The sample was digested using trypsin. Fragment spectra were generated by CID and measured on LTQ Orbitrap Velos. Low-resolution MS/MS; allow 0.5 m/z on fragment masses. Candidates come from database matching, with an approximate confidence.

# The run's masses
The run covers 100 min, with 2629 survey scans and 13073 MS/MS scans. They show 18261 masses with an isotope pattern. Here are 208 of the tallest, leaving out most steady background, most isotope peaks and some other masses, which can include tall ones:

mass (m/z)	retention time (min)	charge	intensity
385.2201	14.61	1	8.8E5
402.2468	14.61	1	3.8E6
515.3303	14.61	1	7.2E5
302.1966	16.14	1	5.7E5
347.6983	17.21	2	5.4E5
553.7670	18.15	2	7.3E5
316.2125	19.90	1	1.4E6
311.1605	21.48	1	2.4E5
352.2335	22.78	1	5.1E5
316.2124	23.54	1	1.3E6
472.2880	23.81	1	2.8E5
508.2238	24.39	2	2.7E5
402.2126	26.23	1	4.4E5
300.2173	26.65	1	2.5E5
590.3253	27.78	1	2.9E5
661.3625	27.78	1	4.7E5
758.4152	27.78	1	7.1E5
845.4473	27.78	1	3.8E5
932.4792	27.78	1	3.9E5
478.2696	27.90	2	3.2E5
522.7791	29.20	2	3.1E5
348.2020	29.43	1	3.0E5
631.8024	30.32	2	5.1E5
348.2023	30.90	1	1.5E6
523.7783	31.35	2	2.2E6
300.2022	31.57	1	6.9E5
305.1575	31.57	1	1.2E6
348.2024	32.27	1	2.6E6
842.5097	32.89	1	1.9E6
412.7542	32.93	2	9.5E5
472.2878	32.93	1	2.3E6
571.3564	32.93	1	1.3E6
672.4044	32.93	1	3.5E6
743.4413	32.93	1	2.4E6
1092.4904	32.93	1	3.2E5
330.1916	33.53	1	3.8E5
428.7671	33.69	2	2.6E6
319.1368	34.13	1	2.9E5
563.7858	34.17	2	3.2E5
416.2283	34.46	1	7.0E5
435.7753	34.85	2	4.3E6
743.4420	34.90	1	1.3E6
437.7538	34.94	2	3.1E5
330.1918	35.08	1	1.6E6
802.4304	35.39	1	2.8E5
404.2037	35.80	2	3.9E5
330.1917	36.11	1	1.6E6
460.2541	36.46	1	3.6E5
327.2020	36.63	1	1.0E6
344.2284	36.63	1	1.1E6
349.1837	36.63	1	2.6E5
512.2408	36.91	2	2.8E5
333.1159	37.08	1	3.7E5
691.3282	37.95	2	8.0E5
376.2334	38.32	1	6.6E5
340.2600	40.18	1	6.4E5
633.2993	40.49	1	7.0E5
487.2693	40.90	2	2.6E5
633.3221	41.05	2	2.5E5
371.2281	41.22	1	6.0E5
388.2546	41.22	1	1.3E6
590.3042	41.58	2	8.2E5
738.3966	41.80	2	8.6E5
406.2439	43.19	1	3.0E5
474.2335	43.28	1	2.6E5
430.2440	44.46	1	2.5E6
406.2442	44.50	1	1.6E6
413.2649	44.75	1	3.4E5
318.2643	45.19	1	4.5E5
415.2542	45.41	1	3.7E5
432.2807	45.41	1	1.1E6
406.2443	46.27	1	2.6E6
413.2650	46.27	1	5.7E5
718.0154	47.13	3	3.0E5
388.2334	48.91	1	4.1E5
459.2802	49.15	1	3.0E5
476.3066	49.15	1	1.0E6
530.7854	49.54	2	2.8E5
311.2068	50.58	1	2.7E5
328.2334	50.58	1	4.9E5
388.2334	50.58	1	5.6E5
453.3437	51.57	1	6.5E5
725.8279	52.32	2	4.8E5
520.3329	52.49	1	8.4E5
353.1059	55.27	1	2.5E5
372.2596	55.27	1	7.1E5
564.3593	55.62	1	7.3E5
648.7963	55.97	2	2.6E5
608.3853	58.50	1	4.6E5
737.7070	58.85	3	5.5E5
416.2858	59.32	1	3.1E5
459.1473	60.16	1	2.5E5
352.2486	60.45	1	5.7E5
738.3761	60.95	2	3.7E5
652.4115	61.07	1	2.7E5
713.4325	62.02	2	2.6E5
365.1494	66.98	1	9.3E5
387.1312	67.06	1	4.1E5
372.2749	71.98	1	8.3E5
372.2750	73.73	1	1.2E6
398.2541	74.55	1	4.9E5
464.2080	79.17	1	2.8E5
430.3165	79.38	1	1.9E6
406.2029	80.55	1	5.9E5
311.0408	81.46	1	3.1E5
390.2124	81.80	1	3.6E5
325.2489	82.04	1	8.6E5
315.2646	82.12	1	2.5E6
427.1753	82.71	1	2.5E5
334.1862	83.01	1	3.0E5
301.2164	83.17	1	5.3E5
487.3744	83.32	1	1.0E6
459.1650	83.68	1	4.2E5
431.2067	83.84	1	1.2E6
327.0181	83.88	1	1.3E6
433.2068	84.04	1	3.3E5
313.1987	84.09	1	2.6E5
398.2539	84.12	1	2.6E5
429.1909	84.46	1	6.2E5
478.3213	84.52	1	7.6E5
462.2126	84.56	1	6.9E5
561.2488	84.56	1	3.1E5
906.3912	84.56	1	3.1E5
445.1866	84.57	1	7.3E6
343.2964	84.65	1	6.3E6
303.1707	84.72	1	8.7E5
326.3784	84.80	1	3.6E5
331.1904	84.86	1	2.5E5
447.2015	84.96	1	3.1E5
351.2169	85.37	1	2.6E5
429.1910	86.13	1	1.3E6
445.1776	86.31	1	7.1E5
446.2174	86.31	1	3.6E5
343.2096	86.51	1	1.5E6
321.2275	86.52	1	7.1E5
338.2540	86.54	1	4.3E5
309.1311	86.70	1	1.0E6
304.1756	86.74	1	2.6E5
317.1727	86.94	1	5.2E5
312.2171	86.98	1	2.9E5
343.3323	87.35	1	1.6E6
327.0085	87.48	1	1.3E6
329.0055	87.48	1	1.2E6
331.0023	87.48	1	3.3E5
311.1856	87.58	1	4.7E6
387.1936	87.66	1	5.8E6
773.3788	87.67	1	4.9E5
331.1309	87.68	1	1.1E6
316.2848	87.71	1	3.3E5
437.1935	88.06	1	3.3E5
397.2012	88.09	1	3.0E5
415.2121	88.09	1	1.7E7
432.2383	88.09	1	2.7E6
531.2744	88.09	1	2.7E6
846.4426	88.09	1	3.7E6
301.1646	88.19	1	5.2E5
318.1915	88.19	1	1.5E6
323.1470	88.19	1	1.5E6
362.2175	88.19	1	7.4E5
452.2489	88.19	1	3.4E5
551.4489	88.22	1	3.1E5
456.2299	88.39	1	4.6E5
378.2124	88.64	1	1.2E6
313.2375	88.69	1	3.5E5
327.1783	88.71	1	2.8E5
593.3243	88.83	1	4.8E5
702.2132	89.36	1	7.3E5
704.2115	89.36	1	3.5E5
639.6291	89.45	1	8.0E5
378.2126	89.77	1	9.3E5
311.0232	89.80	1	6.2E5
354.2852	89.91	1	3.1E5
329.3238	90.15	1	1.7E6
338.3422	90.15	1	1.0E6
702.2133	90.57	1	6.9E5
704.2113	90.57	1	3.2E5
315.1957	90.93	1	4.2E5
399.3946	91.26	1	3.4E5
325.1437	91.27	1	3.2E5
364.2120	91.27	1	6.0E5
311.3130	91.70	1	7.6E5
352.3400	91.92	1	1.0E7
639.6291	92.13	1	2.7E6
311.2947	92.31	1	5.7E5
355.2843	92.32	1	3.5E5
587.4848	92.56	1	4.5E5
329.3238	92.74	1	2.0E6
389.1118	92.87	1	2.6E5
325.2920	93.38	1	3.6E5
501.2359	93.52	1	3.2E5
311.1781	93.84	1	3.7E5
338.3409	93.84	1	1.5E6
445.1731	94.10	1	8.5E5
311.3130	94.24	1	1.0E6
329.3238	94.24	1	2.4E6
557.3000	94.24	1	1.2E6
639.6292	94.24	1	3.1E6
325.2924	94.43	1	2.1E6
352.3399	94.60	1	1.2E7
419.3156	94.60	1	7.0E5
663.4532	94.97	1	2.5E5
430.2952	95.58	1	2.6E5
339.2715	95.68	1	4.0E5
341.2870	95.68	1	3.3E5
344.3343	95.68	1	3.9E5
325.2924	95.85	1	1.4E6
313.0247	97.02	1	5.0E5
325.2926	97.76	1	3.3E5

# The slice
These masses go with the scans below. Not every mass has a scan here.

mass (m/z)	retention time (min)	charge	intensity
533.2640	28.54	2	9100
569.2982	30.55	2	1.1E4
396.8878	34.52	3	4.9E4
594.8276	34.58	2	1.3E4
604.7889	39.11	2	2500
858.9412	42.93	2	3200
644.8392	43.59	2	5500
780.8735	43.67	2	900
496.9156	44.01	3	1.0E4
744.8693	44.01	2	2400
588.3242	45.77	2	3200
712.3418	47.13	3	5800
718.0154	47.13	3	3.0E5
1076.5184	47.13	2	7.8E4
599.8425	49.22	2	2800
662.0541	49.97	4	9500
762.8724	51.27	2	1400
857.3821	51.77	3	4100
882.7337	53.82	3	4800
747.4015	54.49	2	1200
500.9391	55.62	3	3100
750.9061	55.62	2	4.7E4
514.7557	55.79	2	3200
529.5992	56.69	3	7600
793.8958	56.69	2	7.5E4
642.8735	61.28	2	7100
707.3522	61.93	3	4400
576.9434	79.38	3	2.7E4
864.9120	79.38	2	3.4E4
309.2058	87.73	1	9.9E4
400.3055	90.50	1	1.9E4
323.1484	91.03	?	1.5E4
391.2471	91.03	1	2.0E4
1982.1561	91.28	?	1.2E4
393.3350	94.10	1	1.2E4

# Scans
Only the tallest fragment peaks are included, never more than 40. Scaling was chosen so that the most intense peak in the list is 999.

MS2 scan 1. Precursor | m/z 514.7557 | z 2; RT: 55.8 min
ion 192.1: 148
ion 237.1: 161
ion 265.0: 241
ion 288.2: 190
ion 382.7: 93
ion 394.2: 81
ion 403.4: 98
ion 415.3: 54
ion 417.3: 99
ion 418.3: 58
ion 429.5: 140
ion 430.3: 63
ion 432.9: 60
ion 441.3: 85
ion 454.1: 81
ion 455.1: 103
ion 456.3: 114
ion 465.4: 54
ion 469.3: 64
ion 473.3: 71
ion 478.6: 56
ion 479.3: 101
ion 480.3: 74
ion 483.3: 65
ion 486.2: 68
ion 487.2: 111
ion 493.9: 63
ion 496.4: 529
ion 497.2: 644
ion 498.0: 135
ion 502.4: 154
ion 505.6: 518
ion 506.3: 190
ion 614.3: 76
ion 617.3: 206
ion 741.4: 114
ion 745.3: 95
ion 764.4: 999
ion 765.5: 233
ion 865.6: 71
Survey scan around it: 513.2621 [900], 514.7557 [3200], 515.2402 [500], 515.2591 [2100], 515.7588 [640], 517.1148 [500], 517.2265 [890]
Peak identities:
y2 +LR 288.2
y3 +D 403.4
y4 +V 502.4
y5 +D 617.3
y6 +F 764.4
y6^2+ 382.7
y7 +T 865.6
b2 +YT 265.0
b6 741.4
b3-H2O 394.2
a2 237.1
precursor-H2O^2+ 505.6
y6 13C 765.5
First choice: YTFDVDLR
Estimated probability: 99%

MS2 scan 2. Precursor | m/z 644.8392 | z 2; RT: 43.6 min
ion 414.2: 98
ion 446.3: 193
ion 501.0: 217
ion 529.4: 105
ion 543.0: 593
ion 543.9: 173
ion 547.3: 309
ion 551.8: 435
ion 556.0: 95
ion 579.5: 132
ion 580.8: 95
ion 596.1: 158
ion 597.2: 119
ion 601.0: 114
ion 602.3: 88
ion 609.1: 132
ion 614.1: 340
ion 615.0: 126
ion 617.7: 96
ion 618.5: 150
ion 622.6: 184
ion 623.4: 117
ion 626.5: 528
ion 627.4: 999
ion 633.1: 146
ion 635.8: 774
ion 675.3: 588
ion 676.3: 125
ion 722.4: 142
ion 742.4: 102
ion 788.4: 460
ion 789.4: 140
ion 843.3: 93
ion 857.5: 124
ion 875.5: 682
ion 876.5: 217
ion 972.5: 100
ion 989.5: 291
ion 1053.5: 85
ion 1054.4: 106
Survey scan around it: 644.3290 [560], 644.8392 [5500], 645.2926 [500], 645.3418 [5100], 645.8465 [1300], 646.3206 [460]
Peak identities:
y4 446.3
y5 +T 547.3
y6 +Q 675.3
y7 +L 788.4
y8 +S 875.5
y9 +N 989.5
y10^2+ +L 551.8
b4 414.2
b7 +SLQ 742.4
b8 +T 843.3
b9 +E 972.5
b10-H2O 1053.5
b10-NH3 1054.4
precursor-H2O^2+ 635.8
y6 13C 676.3
y7 13C 789.4
y8 13C 876.5
First choice: ADLNSLQTEVAK
Estimated probability: 99%

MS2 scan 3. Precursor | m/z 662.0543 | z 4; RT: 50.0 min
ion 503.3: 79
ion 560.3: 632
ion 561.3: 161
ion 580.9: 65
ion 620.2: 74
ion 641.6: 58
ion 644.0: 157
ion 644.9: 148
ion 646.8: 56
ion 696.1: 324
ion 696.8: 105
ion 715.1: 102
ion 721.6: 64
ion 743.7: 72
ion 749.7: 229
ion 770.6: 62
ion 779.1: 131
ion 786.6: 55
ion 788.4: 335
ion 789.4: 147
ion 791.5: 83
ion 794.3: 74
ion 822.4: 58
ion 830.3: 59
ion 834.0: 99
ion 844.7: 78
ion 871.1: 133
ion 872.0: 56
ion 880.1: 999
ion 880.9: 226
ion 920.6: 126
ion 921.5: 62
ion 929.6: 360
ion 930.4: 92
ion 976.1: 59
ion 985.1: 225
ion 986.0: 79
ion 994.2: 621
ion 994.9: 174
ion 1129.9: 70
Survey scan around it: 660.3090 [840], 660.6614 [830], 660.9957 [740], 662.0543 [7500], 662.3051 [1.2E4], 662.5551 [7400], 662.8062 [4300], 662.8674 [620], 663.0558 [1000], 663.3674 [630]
Peak identities:
y4 503.3
y5 +G 560.3
y7 +EV 788.4
y20^3+ 749.7
b13^2+ 721.6
b14^2+ +D 779.1
b15^2+ +S 822.4
b16^2+ +D 880.1
b17^2+ +V 929.6
b18^2+ +E 994.2
b16-H2O^2+ 871.1
b17-H2O^2+ 920.6
b18-H2O^2+ 985.1
y5 13C 561.3
y7 13C 789.4
First choice: GTLQPDNTHSNEFDSDVEVGDLQK
Estimated probability: 90%

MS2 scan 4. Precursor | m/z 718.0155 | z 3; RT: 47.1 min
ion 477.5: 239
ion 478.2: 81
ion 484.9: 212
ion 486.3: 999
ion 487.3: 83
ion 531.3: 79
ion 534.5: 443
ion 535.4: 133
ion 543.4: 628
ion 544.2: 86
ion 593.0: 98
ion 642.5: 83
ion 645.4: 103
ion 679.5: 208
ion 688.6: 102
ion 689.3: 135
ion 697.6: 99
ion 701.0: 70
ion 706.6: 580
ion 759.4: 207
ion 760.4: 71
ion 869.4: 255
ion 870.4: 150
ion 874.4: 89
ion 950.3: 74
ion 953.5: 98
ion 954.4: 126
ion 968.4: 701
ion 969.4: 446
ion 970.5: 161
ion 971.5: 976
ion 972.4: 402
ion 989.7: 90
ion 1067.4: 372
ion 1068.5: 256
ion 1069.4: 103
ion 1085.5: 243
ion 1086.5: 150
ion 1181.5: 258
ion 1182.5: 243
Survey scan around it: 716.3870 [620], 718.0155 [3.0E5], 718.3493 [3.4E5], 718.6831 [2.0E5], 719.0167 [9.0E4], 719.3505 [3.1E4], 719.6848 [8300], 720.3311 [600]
Peak identities:
y4 531.3
y5 +N 645.4
y6 +N 759.4
y7 +D 874.4
y8 +P 971.5
y8^2+ 486.3
y9 +N 1085.5
y9^2+ 543.4
y10^2+ +V 593.0
y11^2+ +V 642.5
b8 869.4
b9 +V 968.4
b9^2+ 484.9
b10 +V 1067.4
b10^2+ 534.5
b11 +N 1181.5
b13^2+ +PD 697.6
b18^2+ 989.7
y8-H2O 953.5
y8-NH3 954.4
b9-H2O 950.3
y6 13C 760.4
b8 13C 870.4
b9 13C 969.4
y8 13C 972.4
b10 13C 1068.5
y9 13C 1086.5
First choice: VPSGTTYYVVNPDNNENLR
Estimated probability: 99%

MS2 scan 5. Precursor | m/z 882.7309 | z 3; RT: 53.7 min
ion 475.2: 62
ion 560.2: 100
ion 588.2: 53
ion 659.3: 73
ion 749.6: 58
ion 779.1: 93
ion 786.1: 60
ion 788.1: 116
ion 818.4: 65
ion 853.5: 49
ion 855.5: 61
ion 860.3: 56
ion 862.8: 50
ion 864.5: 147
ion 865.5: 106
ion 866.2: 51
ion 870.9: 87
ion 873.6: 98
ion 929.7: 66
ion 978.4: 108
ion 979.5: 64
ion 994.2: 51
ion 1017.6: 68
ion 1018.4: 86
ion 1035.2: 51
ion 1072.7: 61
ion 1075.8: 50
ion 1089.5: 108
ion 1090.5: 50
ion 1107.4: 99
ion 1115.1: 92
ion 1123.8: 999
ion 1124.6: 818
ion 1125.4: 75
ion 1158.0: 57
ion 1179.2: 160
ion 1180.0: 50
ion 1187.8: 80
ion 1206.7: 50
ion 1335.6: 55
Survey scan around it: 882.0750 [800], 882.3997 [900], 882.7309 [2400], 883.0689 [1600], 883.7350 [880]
Peak identities:
y5 560.2
y6 +V 659.3
y7 +E 788.1
y10 +SDV 1089.5
y18^2+ 1018.4
y20^2+ +PD 1123.8
y21^2+ +Q 1187.8
b14^2+ 779.1
b17^2+ +SDV 929.7
y20-H2O^2+ 1115.1
y21-H2O^2+ 1179.2
y10 13C 1090.5
First choice: GTLQPDNTHSDEFDSDVEVGDLQK
Estimated probability: 85%

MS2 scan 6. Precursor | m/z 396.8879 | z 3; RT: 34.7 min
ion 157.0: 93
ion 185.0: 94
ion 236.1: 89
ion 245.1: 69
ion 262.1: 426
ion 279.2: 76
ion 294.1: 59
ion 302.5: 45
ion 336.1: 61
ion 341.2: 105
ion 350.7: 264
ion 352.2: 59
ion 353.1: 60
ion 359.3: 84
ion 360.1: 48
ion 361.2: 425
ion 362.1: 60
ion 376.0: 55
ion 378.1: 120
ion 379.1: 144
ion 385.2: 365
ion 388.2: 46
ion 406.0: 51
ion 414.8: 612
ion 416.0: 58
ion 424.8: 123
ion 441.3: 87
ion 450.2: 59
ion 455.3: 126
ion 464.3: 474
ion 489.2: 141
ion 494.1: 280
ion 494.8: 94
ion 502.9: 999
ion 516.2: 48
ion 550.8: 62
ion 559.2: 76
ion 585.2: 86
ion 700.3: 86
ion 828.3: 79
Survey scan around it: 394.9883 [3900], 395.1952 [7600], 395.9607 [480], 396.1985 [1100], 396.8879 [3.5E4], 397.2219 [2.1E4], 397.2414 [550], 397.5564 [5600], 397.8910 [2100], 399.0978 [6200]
Peak identities:
y2 +SR 262.1
y3 +V 361.2
y4 +Q 489.2
y5^2+ +D 302.5
y6^2+ +F 376.0
y7^2+ +P 424.8
y8^2+ +R 502.9
y9^2+ +L 559.2
b2 +AL 185.0
b3 +R 341.2
b5 +PF 585.2
b6 +D 700.3
b6^2+ 350.7
b7 +Q 828.3
b7^2+ 414.8
b8^2+ +V 464.3
b8-H2O^2+ 455.3
y1-H2O or a2 157.0
y3 13C 362.1
First choice: ALRPFDQVSR
Estimated probability: 99%

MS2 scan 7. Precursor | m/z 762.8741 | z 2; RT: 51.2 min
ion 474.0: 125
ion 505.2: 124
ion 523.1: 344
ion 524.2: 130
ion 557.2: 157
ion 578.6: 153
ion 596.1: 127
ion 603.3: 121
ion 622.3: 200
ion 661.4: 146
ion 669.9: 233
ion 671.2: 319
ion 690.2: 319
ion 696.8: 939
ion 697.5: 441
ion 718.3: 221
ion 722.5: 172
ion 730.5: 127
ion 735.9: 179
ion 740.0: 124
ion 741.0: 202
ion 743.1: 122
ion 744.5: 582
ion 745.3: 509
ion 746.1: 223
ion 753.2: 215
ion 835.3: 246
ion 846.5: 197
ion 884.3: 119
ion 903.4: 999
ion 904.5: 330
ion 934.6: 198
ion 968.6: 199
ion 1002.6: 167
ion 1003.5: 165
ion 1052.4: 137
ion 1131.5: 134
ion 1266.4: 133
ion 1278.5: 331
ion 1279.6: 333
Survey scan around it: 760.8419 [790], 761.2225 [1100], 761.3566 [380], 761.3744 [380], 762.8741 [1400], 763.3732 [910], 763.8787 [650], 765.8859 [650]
Peak identities:
y4 474.0
y5 +E 603.3
y6 +S 690.2
y8 +GV 846.5
y9 +G 903.4
y10 +V 1002.6
y11 +E 1131.5
y12 +F 1278.5
b4 523.1
b5 +V 622.3
b8 +GGV 835.3
b12 1279.6
b4-H2O 505.2
b6-H2O 661.4
b7-H2O 718.3
b4 13C 524.2
y9 13C 904.5
First choice: VM[Oxidation]FEVGGVSEEVAR
Estimated probability: 99%

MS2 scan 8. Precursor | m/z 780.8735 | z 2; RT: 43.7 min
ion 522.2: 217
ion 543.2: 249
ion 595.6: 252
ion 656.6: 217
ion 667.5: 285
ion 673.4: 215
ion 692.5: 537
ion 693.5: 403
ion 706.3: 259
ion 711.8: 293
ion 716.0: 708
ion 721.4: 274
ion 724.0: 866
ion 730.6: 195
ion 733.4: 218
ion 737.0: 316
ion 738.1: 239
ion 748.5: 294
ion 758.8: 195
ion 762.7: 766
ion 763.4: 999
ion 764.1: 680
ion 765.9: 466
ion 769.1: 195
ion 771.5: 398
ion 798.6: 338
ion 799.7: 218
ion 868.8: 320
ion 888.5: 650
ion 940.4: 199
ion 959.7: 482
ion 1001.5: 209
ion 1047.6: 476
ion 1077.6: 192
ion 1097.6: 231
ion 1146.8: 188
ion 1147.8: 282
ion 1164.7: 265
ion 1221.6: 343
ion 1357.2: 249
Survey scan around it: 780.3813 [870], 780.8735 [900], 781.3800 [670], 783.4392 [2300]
Peak identities:
y7 888.5
y8 +I 1001.5
y9 +Y 1164.7
y10 +G 1221.6
y12^2+ +PQ 724.0
b6 673.4
b5-NH3 543.2
precursor-H2O^2+ 771.5
First choice: NPQGYISYSNVYR
Estimated probability: 90%

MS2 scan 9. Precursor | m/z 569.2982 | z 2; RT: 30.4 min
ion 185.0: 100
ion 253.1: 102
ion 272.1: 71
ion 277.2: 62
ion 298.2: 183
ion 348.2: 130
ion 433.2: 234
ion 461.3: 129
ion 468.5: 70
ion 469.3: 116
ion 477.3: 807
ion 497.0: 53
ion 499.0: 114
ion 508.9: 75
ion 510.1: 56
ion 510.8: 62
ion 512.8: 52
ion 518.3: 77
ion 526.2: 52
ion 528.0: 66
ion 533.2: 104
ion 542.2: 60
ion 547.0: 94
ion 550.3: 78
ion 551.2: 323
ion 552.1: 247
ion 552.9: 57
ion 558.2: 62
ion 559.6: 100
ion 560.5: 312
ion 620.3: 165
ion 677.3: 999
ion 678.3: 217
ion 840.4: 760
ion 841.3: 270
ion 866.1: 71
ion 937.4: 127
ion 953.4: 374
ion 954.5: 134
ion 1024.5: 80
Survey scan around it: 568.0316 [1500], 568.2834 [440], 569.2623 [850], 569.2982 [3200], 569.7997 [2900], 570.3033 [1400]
Peak identities:
y3 +NSK 348.2
y5 +NA 533.2
y6 +S 620.3
y7 +G 677.3
y8 +Y 840.4
y9 +L 953.4
y9^2+ 477.3
y10 +A 1024.5
y10^2+ 512.8
b2 +IA 185.0
b3 +L 298.2
b4 +Y 461.3
b5 +G 518.3
a4 433.2
precursor-H2O^2+ 560.5
y7 13C 678.3
y8 13C 841.3
y9 13C 954.5
First choice: IALYGSNANSK
Estimated probability: 99%

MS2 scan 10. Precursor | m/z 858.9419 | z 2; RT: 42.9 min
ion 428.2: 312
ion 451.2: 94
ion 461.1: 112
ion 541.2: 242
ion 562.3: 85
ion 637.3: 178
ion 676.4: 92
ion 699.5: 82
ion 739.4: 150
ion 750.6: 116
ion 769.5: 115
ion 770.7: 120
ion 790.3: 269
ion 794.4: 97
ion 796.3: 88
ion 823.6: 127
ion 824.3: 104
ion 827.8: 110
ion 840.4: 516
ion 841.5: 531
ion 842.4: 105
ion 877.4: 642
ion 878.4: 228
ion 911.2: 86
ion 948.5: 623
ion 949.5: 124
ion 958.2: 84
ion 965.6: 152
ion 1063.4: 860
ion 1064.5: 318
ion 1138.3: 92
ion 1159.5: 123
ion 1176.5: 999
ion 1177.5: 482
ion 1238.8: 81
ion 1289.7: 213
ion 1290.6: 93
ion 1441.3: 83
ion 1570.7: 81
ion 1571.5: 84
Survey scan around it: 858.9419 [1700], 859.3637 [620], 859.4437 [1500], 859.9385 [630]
Peak identities:
y5 461.1
y6 +T 562.3
y7 +N 676.4
y8 +N 790.3
y9 +S 877.4
y10 +A 948.5
y11 +D 1063.4
y12 +I 1176.5
y13 +I 1289.7
b4 428.2
b5 +I 541.2
b7 +ID 769.5
b8 +A 840.4
b16 1570.7
y12-NH3 1159.5
b6-NH3 637.3
y9 13C 878.4
y10 13C 949.5
y11 13C 1064.5
y12 13C 1177.5
y13 13C 1290.6
b16 13C 1571.5
First choice: LANEIIDASNNTGSAVK
Estimated probability: 99%

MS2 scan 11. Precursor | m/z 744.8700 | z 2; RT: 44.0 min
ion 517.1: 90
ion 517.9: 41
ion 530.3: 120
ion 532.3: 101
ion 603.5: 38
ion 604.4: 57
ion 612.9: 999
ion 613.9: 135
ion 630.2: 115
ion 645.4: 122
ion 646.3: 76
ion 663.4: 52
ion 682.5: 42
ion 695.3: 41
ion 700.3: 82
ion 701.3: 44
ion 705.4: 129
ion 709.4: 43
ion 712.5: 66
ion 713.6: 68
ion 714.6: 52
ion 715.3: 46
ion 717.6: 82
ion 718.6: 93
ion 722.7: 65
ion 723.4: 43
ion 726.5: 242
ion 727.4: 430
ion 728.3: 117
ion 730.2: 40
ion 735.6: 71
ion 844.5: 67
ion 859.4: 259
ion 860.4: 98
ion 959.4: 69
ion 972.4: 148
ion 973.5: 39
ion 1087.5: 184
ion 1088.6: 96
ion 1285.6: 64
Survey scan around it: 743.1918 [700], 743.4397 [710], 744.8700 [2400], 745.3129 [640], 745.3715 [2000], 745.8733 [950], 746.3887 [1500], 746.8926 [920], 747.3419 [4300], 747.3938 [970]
Peak identities:
y5 530.3
y6 +D 645.4
y8 +DV 859.4
y9 +I 972.4
y10 +D 1087.5
y11^2+ +H 612.9
b4 517.1
b5 +I 630.2
b7 +DV 844.5
b8 +D 959.4
b11 +LNV 1285.6
y7-H2O 726.5
b6-H2O or y7-NH3 727.4
b4 13C 517.9
y8 13C 860.4
y9 13C 973.5
y10 13C 1088.6
First choice: YTHDIDVDLNVGK
Estimated probability: 99%

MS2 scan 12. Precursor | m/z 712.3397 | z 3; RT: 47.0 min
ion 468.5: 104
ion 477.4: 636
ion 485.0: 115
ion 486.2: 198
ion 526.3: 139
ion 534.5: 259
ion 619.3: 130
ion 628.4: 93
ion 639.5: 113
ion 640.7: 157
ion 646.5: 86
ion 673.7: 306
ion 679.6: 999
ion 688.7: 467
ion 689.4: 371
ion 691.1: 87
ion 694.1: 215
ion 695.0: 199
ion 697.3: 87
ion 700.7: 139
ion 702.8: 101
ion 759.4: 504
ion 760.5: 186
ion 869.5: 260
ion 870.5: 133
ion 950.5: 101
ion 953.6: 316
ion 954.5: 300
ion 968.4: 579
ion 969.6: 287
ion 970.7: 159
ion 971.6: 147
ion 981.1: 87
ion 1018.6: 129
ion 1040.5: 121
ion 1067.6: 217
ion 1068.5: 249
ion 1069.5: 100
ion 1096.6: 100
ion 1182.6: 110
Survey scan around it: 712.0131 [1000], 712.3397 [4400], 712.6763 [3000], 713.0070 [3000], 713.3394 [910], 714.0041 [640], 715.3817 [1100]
Peak identities: none made
First choice: unidentified

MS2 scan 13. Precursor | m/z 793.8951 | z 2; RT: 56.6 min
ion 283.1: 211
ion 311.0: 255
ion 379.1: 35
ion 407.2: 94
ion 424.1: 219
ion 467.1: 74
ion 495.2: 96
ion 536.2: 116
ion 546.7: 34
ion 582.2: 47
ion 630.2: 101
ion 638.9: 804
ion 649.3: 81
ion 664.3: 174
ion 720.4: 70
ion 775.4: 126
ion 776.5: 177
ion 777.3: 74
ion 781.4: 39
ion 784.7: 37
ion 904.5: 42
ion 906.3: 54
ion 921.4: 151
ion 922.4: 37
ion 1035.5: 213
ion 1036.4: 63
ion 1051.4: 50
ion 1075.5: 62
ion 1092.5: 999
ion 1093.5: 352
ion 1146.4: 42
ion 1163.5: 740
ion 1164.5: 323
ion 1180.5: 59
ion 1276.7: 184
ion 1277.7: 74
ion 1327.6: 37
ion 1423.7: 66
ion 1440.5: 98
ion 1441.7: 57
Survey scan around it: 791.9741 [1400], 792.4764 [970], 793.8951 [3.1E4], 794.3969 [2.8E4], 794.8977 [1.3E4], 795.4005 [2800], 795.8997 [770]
Peak identities:
y3 +FLK 407.2
y4 +E 536.2
y5 +Q 664.3
y7 +QE 921.4
y8 +N 1035.5
y9 +G 1092.5
y9^2+ 546.7
y10 +A 1163.5
y10^2+ 582.2
y11 +L 1276.7
y11^2+ 638.9
y12^2+ +Y 720.4
b2 +FY 311.0
b3 +L 424.1
b4 +A 495.2
b9 1051.4
b10 +E 1180.5
b11 +F 1327.6
b12 +L 1440.5
y6-H2O 775.4
y7-NH3 904.5
y9-NH3 1075.5
y10-NH3 1146.4
b6-NH3 649.3
b8-NH3 906.3
b12-NH3 1423.7
a2 283.1
a4 467.1
precursor-H2O^2+ 784.7
y7 13C 922.4
y8 13C 1036.4
y9 13C 1093.5
y10 13C 1164.5
y11 13C 1277.7
b12 13C 1441.7
First choice: FYLAGNQEQEFLK
Estimated probability: 99%

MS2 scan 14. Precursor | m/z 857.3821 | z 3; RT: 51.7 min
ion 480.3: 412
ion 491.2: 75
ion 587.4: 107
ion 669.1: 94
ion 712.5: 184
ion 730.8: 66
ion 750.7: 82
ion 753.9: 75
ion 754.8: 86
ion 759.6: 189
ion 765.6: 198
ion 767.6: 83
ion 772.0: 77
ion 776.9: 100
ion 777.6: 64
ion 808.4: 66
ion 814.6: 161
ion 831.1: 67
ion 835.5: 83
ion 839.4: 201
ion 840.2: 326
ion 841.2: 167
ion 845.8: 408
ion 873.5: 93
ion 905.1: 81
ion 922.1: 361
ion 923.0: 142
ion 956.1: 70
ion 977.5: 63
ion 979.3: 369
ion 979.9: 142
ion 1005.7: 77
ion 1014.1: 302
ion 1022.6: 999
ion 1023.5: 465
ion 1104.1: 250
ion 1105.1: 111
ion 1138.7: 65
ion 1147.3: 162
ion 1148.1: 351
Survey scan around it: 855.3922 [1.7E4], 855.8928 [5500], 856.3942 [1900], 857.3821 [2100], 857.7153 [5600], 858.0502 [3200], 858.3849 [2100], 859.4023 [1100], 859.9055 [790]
Peak identities:
y8^2+ 480.3
y10^2+ +TL 587.4
y11^2+ +Y 669.1
y12^2+ +S 712.5
y13^2+ +Q 776.9
y14^2+ +Q 840.2
y15^2+ +Y 922.1
y16^2+ +N 979.3
y17^2+ +S 1022.6
y18^2+ +Y 1104.1
y19^3+ +S 765.6
y20^3+ +F 814.6
y13-H2O^2+ 767.6
y19-H2O^2+ 1138.7
b14-H2O^2+ 845.8
b9 or y19^2+ 1147.3
First choice: EFSYSNYQQSYTLPEDADREK
Estimated probability: 99%

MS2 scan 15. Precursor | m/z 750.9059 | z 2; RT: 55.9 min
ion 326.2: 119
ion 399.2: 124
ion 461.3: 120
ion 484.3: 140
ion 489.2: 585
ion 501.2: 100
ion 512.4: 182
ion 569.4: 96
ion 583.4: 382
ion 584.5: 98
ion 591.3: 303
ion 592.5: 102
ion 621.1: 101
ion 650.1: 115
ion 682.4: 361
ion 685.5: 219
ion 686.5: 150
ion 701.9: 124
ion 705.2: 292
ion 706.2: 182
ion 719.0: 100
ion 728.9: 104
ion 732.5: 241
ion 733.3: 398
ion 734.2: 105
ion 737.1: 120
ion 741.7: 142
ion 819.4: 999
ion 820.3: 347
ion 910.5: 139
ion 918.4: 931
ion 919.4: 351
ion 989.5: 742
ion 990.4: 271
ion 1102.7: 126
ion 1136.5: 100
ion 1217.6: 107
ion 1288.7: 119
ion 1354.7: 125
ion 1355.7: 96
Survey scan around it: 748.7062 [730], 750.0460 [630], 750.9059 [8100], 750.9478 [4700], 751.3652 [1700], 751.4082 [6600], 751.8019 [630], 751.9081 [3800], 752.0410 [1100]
Peak identities:
y5 591.3
y6 +N 705.2
y7 +N 819.4
y8 +V 918.4
y9 +A 989.5
y10 +L 1102.7
y11 +D 1217.6
y12 +A 1288.7
b4 399.2
b5 +L 512.4
b6 +A 583.4
b7 +V 682.4
b9 +NN 910.5
b11 +PE 1136.5
b13 +AF 1354.7
a5 484.3
precursor-H2O^2+ 741.7
b6 13C 584.5
y5 13C 592.5
y7 13C 820.3
y8 13C 919.4
y9 13C 990.4
b13 13C 1355.7
First choice: VLADLAVNNPEAFK
Estimated probability: 99%

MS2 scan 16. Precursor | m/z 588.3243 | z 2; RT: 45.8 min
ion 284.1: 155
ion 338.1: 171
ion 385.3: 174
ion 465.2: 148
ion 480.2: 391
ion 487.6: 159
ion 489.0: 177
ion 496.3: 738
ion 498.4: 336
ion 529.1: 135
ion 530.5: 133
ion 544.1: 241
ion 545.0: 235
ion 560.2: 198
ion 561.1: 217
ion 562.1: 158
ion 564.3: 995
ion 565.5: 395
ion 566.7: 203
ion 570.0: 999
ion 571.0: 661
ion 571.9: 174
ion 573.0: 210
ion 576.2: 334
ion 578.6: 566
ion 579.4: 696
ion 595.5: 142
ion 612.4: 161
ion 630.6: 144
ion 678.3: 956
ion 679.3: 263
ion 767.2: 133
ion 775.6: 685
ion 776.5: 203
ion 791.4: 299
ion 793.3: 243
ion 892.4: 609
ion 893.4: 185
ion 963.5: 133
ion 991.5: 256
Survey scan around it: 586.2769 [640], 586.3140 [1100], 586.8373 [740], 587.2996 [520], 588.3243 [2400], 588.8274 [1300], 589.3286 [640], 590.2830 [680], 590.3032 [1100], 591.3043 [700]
Peak identities:
y2 +YR 338.1
y4 +PE 564.3
y5 +N 678.3
y6 +L 791.4
b4 385.3
b5 +L 498.4
b6 +N 612.4
precursor-H2O^2+ 579.4
y5 13C 679.3
First choice: ITGILNPEYR
Estimated probability: 90%

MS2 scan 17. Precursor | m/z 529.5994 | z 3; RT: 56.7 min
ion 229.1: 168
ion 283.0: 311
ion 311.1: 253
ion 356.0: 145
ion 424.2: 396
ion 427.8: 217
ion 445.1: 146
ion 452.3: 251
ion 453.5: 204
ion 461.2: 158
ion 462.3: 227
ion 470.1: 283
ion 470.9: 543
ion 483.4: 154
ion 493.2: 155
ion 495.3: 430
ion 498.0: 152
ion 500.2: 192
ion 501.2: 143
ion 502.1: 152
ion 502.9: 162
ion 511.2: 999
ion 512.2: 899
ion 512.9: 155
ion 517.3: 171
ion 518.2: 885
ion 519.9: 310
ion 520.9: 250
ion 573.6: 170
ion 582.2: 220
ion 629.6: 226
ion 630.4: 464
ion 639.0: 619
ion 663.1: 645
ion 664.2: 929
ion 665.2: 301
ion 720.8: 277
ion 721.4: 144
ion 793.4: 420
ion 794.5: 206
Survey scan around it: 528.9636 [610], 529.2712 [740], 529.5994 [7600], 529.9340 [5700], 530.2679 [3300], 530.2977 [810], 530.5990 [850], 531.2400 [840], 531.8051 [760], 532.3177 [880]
Same neutral mass as scan 13, at another charge and at about the same time. Recurring here: that scan's b2, b3, b4 and y11^2+.
Peak identities:
y6 793.4
y7^2+ +Q 461.2
y8^2+ +N 518.2
y11^2+ +LAG 639.0
b2 +FY 311.1
b3 +L 424.2
b4 +A 495.3
b8^2+ 462.3
b9-H2O^2+ 517.3
a2 283.0
y5 or b11^2+ 664.2
b12^2+ or y12^2+ 720.8
First choice: FYLAGNQEQEFLK
Estimated probability: 99%

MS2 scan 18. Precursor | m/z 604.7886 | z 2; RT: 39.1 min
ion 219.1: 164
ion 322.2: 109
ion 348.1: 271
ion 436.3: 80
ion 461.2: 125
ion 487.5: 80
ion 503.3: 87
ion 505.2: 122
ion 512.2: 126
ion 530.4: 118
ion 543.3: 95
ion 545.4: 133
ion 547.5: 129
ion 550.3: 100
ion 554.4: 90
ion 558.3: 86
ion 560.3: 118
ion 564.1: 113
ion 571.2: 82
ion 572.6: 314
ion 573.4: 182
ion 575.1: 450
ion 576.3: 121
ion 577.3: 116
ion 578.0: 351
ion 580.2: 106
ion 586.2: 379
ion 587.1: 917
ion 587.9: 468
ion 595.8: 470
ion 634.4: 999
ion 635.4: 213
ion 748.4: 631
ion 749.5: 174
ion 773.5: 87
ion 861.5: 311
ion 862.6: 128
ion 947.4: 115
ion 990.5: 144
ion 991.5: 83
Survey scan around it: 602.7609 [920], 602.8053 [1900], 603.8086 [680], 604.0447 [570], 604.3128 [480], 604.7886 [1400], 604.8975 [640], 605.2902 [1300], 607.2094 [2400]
Peak identities:
y2 +FR 322.2
y3 +N 436.3
y5 +PT 634.4
y6 +N 748.4
y7 +L 861.5
y8 +E 990.5
b2 +M[Oxidation]A 219.1
b3 +E 348.1
b4 +L 461.2
b5-NH3 558.3
precursor-H2O^2+ 595.8
y5 13C 635.4
y6 13C 749.5
y7 13C 862.6
y8 13C 991.5
First choice: M[Oxidation]AELNPTNFR
Estimated probability: 99%

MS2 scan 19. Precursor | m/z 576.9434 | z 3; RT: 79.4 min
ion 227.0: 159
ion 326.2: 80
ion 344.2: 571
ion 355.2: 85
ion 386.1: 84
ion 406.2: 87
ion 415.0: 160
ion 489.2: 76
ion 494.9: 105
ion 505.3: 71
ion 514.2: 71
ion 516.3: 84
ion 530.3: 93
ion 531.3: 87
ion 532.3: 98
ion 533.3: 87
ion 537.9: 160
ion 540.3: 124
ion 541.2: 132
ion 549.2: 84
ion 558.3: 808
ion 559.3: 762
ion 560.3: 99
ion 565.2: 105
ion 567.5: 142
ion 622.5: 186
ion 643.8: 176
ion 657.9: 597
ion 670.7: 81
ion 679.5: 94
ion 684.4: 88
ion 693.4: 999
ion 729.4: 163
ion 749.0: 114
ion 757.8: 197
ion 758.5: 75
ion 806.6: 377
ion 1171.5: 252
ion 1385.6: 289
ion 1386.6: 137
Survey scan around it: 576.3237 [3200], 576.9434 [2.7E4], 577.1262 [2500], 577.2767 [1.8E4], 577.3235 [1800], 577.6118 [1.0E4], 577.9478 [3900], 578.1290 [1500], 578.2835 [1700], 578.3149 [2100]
Peak identities:
y3 +PEV 344.2
y4 +A 415.0
y7 +KDA 729.4
y11 1171.5
y14^2+ +DDL 757.8
b5 558.3
b10^2+ 565.2
b11^2+ +D 622.5
b12^2+ +A 657.9
b13 +A 1385.6
b13^2+ 693.4
b15^2+ +PE 806.6
y3-H2O 326.2
y14-H2O^2+ 749.0
b5-H2O 540.3
b13-H2O^2+ 684.4
a5 530.3
b13 13C 1386.6
First choice: DVDDLVDDIKDAAPEV
Estimated probability: 99%

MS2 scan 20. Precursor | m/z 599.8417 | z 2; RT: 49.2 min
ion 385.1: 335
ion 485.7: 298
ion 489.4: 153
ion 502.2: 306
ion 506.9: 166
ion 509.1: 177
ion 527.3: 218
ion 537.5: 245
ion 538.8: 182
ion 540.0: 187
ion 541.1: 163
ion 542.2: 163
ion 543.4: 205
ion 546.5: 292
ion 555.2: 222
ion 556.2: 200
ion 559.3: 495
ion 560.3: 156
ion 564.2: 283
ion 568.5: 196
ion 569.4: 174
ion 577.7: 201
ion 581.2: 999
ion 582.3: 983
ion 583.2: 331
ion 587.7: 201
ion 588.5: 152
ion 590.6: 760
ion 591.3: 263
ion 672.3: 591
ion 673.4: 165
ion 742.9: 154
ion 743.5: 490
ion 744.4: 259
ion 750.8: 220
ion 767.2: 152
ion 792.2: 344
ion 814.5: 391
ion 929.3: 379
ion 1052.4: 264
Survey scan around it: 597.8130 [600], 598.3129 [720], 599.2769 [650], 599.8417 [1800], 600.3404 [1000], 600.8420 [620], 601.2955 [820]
Peak identities:
y5 559.3
y6 +L 672.3
y7 +A 743.5
y8 +A 814.5
y9 +D 929.3
b4 385.1
b6 +AA 527.3
b11 1052.4
b6-H2O 509.1
precursor-H2O^2+ 590.6
y5 13C 560.3
y6 13C 673.4
y7 13C 744.4
First choice: VGLDAALNQAVK
Estimated probability: 99%

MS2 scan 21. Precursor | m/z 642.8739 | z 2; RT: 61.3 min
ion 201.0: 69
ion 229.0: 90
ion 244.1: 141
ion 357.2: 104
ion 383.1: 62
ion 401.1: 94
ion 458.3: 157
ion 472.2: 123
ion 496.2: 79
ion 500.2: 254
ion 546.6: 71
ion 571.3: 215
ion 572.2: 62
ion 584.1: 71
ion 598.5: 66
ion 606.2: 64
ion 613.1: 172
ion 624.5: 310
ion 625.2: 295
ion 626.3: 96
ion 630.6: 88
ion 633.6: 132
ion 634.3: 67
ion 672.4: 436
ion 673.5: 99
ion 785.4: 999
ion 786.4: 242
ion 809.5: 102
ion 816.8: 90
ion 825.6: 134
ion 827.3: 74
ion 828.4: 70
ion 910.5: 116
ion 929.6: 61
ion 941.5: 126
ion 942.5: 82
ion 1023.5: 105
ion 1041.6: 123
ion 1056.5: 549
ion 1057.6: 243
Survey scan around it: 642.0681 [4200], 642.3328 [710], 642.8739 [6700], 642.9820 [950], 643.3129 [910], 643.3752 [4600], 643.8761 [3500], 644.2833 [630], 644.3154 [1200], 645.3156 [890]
Peak identities:
y2 +PK 244.1
y3 +L 357.2
y4 +T 458.3
y5 +I 571.3
y6 +T 672.4
y7 +L 785.4
y9 +GV 941.5
y10 +D 1056.5
b2 +DI 229.0
b4 +DG 401.1
b5 +V 500.2
b8 +LTI 827.3
b10 +TL 1041.6
b4-H2O 383.1
b8-H2O 809.5
b9-H2O 910.5
b10-H2O 1023.5
a2 201.0
a5 472.2
y5 13C 572.2
y6 13C 673.5
y7 13C 786.4
y9 13C 942.5
y10 13C 1057.6
First choice: DIDGVLTITLPK
Estimated probability: 99%

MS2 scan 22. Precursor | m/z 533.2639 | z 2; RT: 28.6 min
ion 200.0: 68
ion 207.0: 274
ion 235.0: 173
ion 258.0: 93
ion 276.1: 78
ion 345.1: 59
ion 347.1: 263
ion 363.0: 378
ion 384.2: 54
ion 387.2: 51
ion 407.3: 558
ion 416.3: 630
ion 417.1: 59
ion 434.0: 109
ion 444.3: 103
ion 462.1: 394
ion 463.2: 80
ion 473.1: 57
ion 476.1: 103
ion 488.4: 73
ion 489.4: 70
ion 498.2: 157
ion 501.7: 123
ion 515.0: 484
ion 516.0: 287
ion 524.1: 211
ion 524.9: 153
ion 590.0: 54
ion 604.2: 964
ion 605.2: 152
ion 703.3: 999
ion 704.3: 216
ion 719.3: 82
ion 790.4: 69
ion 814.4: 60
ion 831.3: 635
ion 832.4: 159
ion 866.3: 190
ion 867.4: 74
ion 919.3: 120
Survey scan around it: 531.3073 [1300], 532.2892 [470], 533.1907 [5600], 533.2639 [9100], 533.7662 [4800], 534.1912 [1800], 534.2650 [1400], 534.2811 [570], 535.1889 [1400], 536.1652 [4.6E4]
Peak identities:
y2 +EK 276.1
y3 +A 347.1
y4 +E 476.1
y6 +AG 604.2
y7 +V 703.3
y8 +Q 831.3
y8^2+ 416.3
b2 +SF 235.0
b3 +Q 363.0
b4 +V 462.1
b7 +AGE 719.3
b8 +A 790.4
b9 +E 919.3
y8-NH3 814.4
y8-H2O^2+ 407.3
b3-H2O 345.1
b4-H2O 444.3
a2 207.0
y2-H2O or y5-H2O^2+ 258.0
precursor-H2O^2+ 524.1
b4 13C 463.2
y6 13C 605.2
y7 13C 704.3
y8 13C 832.4
First choice: SFQVAGEAEK
Estimated probability: 99%

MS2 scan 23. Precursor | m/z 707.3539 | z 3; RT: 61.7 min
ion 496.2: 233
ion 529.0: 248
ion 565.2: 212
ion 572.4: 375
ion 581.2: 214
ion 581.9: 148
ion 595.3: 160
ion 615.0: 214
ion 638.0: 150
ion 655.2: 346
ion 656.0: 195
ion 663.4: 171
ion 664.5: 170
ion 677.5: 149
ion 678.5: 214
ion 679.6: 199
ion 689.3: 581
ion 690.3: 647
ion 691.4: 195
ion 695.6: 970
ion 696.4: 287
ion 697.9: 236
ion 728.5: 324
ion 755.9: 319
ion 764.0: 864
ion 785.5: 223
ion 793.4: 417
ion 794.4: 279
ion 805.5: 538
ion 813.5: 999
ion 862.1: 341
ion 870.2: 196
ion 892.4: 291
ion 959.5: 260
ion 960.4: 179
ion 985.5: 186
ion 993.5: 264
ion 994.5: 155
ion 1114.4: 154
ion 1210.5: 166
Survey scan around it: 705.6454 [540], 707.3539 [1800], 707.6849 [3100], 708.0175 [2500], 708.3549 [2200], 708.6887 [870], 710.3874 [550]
Peak identities:
y4 565.2
y5 +L 678.5
y6 +D 793.4
y7 +V 892.4
y8 +T 993.5
y10^2+ +PA 581.2
y12^2+ +TN 689.3
b9 959.5
b10^2+ +P 529.0
b12^2+ +AT 615.0
y14-H2O^2+ 785.5
b13-H2O^2+ 655.2
b9 13C 960.4
y8 13C 994.5
First choice: IGTFNPNTNPATVDLNFER
Estimated probability: 99%

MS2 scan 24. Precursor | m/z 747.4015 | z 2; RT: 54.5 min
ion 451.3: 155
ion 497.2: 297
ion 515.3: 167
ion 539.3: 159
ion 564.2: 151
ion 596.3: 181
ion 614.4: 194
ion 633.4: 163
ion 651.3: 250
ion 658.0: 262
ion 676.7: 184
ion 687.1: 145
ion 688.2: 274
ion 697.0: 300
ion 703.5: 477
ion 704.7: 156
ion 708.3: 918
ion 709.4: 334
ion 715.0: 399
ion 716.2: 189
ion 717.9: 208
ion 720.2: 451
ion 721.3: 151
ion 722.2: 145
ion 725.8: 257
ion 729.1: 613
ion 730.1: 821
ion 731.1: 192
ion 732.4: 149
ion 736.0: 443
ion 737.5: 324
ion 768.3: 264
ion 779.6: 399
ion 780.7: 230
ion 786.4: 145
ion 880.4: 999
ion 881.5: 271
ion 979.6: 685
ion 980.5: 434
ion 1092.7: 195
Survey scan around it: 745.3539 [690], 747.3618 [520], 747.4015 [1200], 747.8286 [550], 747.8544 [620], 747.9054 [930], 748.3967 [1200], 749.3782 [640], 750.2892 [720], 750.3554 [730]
Peak identities:
y3 +IYR 451.3
y4 +I 564.2
y5 +S 651.3
y6 +G 708.3
y7 +A 779.6
y8 +T 880.4
y9 +V 979.6
y10 +I 1092.7
y13^2+ +DGS 676.7
b6 515.3
b7 +V 614.4
b9 +TA 786.4
y5-H2O 633.4
b6-H2O 497.2
b7-H2O 596.3
b9-H2O 768.3
y6 13C 709.4
y7 13C 780.7
y8 13C 881.5
y9 13C 980.5
First choice: AADGSIVTAGSIIYR
Estimated probability: 99%

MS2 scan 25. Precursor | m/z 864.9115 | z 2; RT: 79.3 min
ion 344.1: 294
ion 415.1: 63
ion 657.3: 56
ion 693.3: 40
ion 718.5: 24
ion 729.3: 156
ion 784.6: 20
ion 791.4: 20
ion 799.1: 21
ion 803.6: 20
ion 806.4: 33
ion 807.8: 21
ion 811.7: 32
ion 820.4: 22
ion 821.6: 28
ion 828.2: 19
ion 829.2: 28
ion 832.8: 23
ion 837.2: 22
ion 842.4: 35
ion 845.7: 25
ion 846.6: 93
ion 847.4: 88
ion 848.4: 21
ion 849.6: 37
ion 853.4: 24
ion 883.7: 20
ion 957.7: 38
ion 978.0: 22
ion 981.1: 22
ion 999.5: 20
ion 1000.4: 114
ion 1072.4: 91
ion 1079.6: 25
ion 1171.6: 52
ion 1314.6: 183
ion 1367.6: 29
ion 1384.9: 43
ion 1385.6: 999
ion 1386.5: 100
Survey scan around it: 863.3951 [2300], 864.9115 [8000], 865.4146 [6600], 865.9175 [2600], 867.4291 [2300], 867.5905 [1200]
Same neutral mass as scan 19, in a different charge state and at about the same time. Shared peaks include scan 19's b13, b13^2+, b15^2+, y3, y4, y7 and y11.
Peak identities:
y3 +PEV 344.1
y4 +A 415.1
y7 +KDA 729.3
y8 +I 842.4
y10 +DD 1072.4
y11 +V 1171.6
b6 657.3
b9 +DDI 1000.4
b12 +KDA 1314.6
b13 +A 1385.6
b13^2+ 693.3
b15^2+ +PE 806.4
b13-H2O 1367.6
b13 13C 1386.5
First choice: DVDDLVDDIKDAAPEV
Estimated probability: 99%

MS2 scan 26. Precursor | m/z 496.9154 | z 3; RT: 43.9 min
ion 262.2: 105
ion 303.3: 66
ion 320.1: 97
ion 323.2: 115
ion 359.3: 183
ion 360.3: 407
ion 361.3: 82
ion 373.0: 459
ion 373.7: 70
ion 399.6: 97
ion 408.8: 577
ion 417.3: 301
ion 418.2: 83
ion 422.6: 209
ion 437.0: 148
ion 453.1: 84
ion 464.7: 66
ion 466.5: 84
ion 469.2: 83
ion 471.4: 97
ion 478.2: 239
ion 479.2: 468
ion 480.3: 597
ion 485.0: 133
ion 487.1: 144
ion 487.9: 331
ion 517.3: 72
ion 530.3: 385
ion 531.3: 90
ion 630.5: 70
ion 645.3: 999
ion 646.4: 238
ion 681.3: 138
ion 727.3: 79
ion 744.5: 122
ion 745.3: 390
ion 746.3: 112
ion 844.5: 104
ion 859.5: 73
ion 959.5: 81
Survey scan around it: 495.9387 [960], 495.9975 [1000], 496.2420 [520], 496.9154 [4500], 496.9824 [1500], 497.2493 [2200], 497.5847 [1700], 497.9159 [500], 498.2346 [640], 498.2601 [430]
The same neutral mass as scan 11, in a different charge state and at about the same time. Recurring here: scan 11's b4, b5, b7, b8, y5, y6 and y8.
Peak identities:
y3 +VGK 303.3
y4 +N 417.3
y5 +L 530.3
y6 +D 645.3
y6^2+ 323.2
y7 +V 744.5
y8 +D 859.5
y9^2+ +I 487.1
b4 517.3
b5 +I 630.5
b6 +D 745.3
b7 +V 844.5
b7^2+ 422.6
b8 +D 959.5
b8^2+ 480.3
b6-H2O 727.3
b8-H2O^2+ 471.4
y7^2+ or b6^2+ 373.0
y4 13C 418.2
y5 13C 531.3
y6 13C 646.4
b6 13C 746.3
First choice: YTHDIDVDLNVGK
Estimated probability: 99%

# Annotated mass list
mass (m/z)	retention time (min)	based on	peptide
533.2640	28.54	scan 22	SFQVAGEAEK
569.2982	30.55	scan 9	IALYGSNANSK
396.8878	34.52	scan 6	ALRPFDQVSR
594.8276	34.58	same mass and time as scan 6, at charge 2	ALRPFDQVSR
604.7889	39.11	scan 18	M[Oxidation]AELNPTNFR
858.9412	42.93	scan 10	LANEIIDASNNTGSAVK
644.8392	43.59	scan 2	ADLNSLQTEVAK
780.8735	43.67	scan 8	NPQGYISYSNVYR
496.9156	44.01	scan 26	YTHDIDVDLNVGK
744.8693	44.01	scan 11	YTHDIDVDLNVGK
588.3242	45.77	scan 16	ITGILNPEYR
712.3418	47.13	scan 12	no label
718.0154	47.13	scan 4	VPSGTTYYVVNPDNNENLR
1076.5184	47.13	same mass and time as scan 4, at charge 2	VPSGTTYYVVNPDNNENLR
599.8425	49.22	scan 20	VGLDAALNQAVK
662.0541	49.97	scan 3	GTLQPDNTHSNEFDSDVEVGDLQK
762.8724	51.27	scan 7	VM[Oxidation]FEVGGVSEEVAR
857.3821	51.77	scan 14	EFSYSNYQQSYTLPEDADREK
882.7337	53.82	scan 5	GTLQPDNTHSDEFDSDVEVGDLQK
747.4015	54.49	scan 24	AADGSIVTAGSIIYR
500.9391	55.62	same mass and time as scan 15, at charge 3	VLADLAVNNPEAFK
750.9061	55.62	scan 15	VLADLAVNNPEAFK
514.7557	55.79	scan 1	YTFDVDLR
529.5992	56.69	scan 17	FYLAGNQEQEFLK
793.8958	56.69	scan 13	FYLAGNQEQEFLK
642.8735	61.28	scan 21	DIDGVLTITLPK
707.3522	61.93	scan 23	IGTFNPNTNPATVDLNFER
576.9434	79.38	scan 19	DVDDLVDDIKDAAPEV
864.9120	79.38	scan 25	DVDDLVDDIKDAAPEV
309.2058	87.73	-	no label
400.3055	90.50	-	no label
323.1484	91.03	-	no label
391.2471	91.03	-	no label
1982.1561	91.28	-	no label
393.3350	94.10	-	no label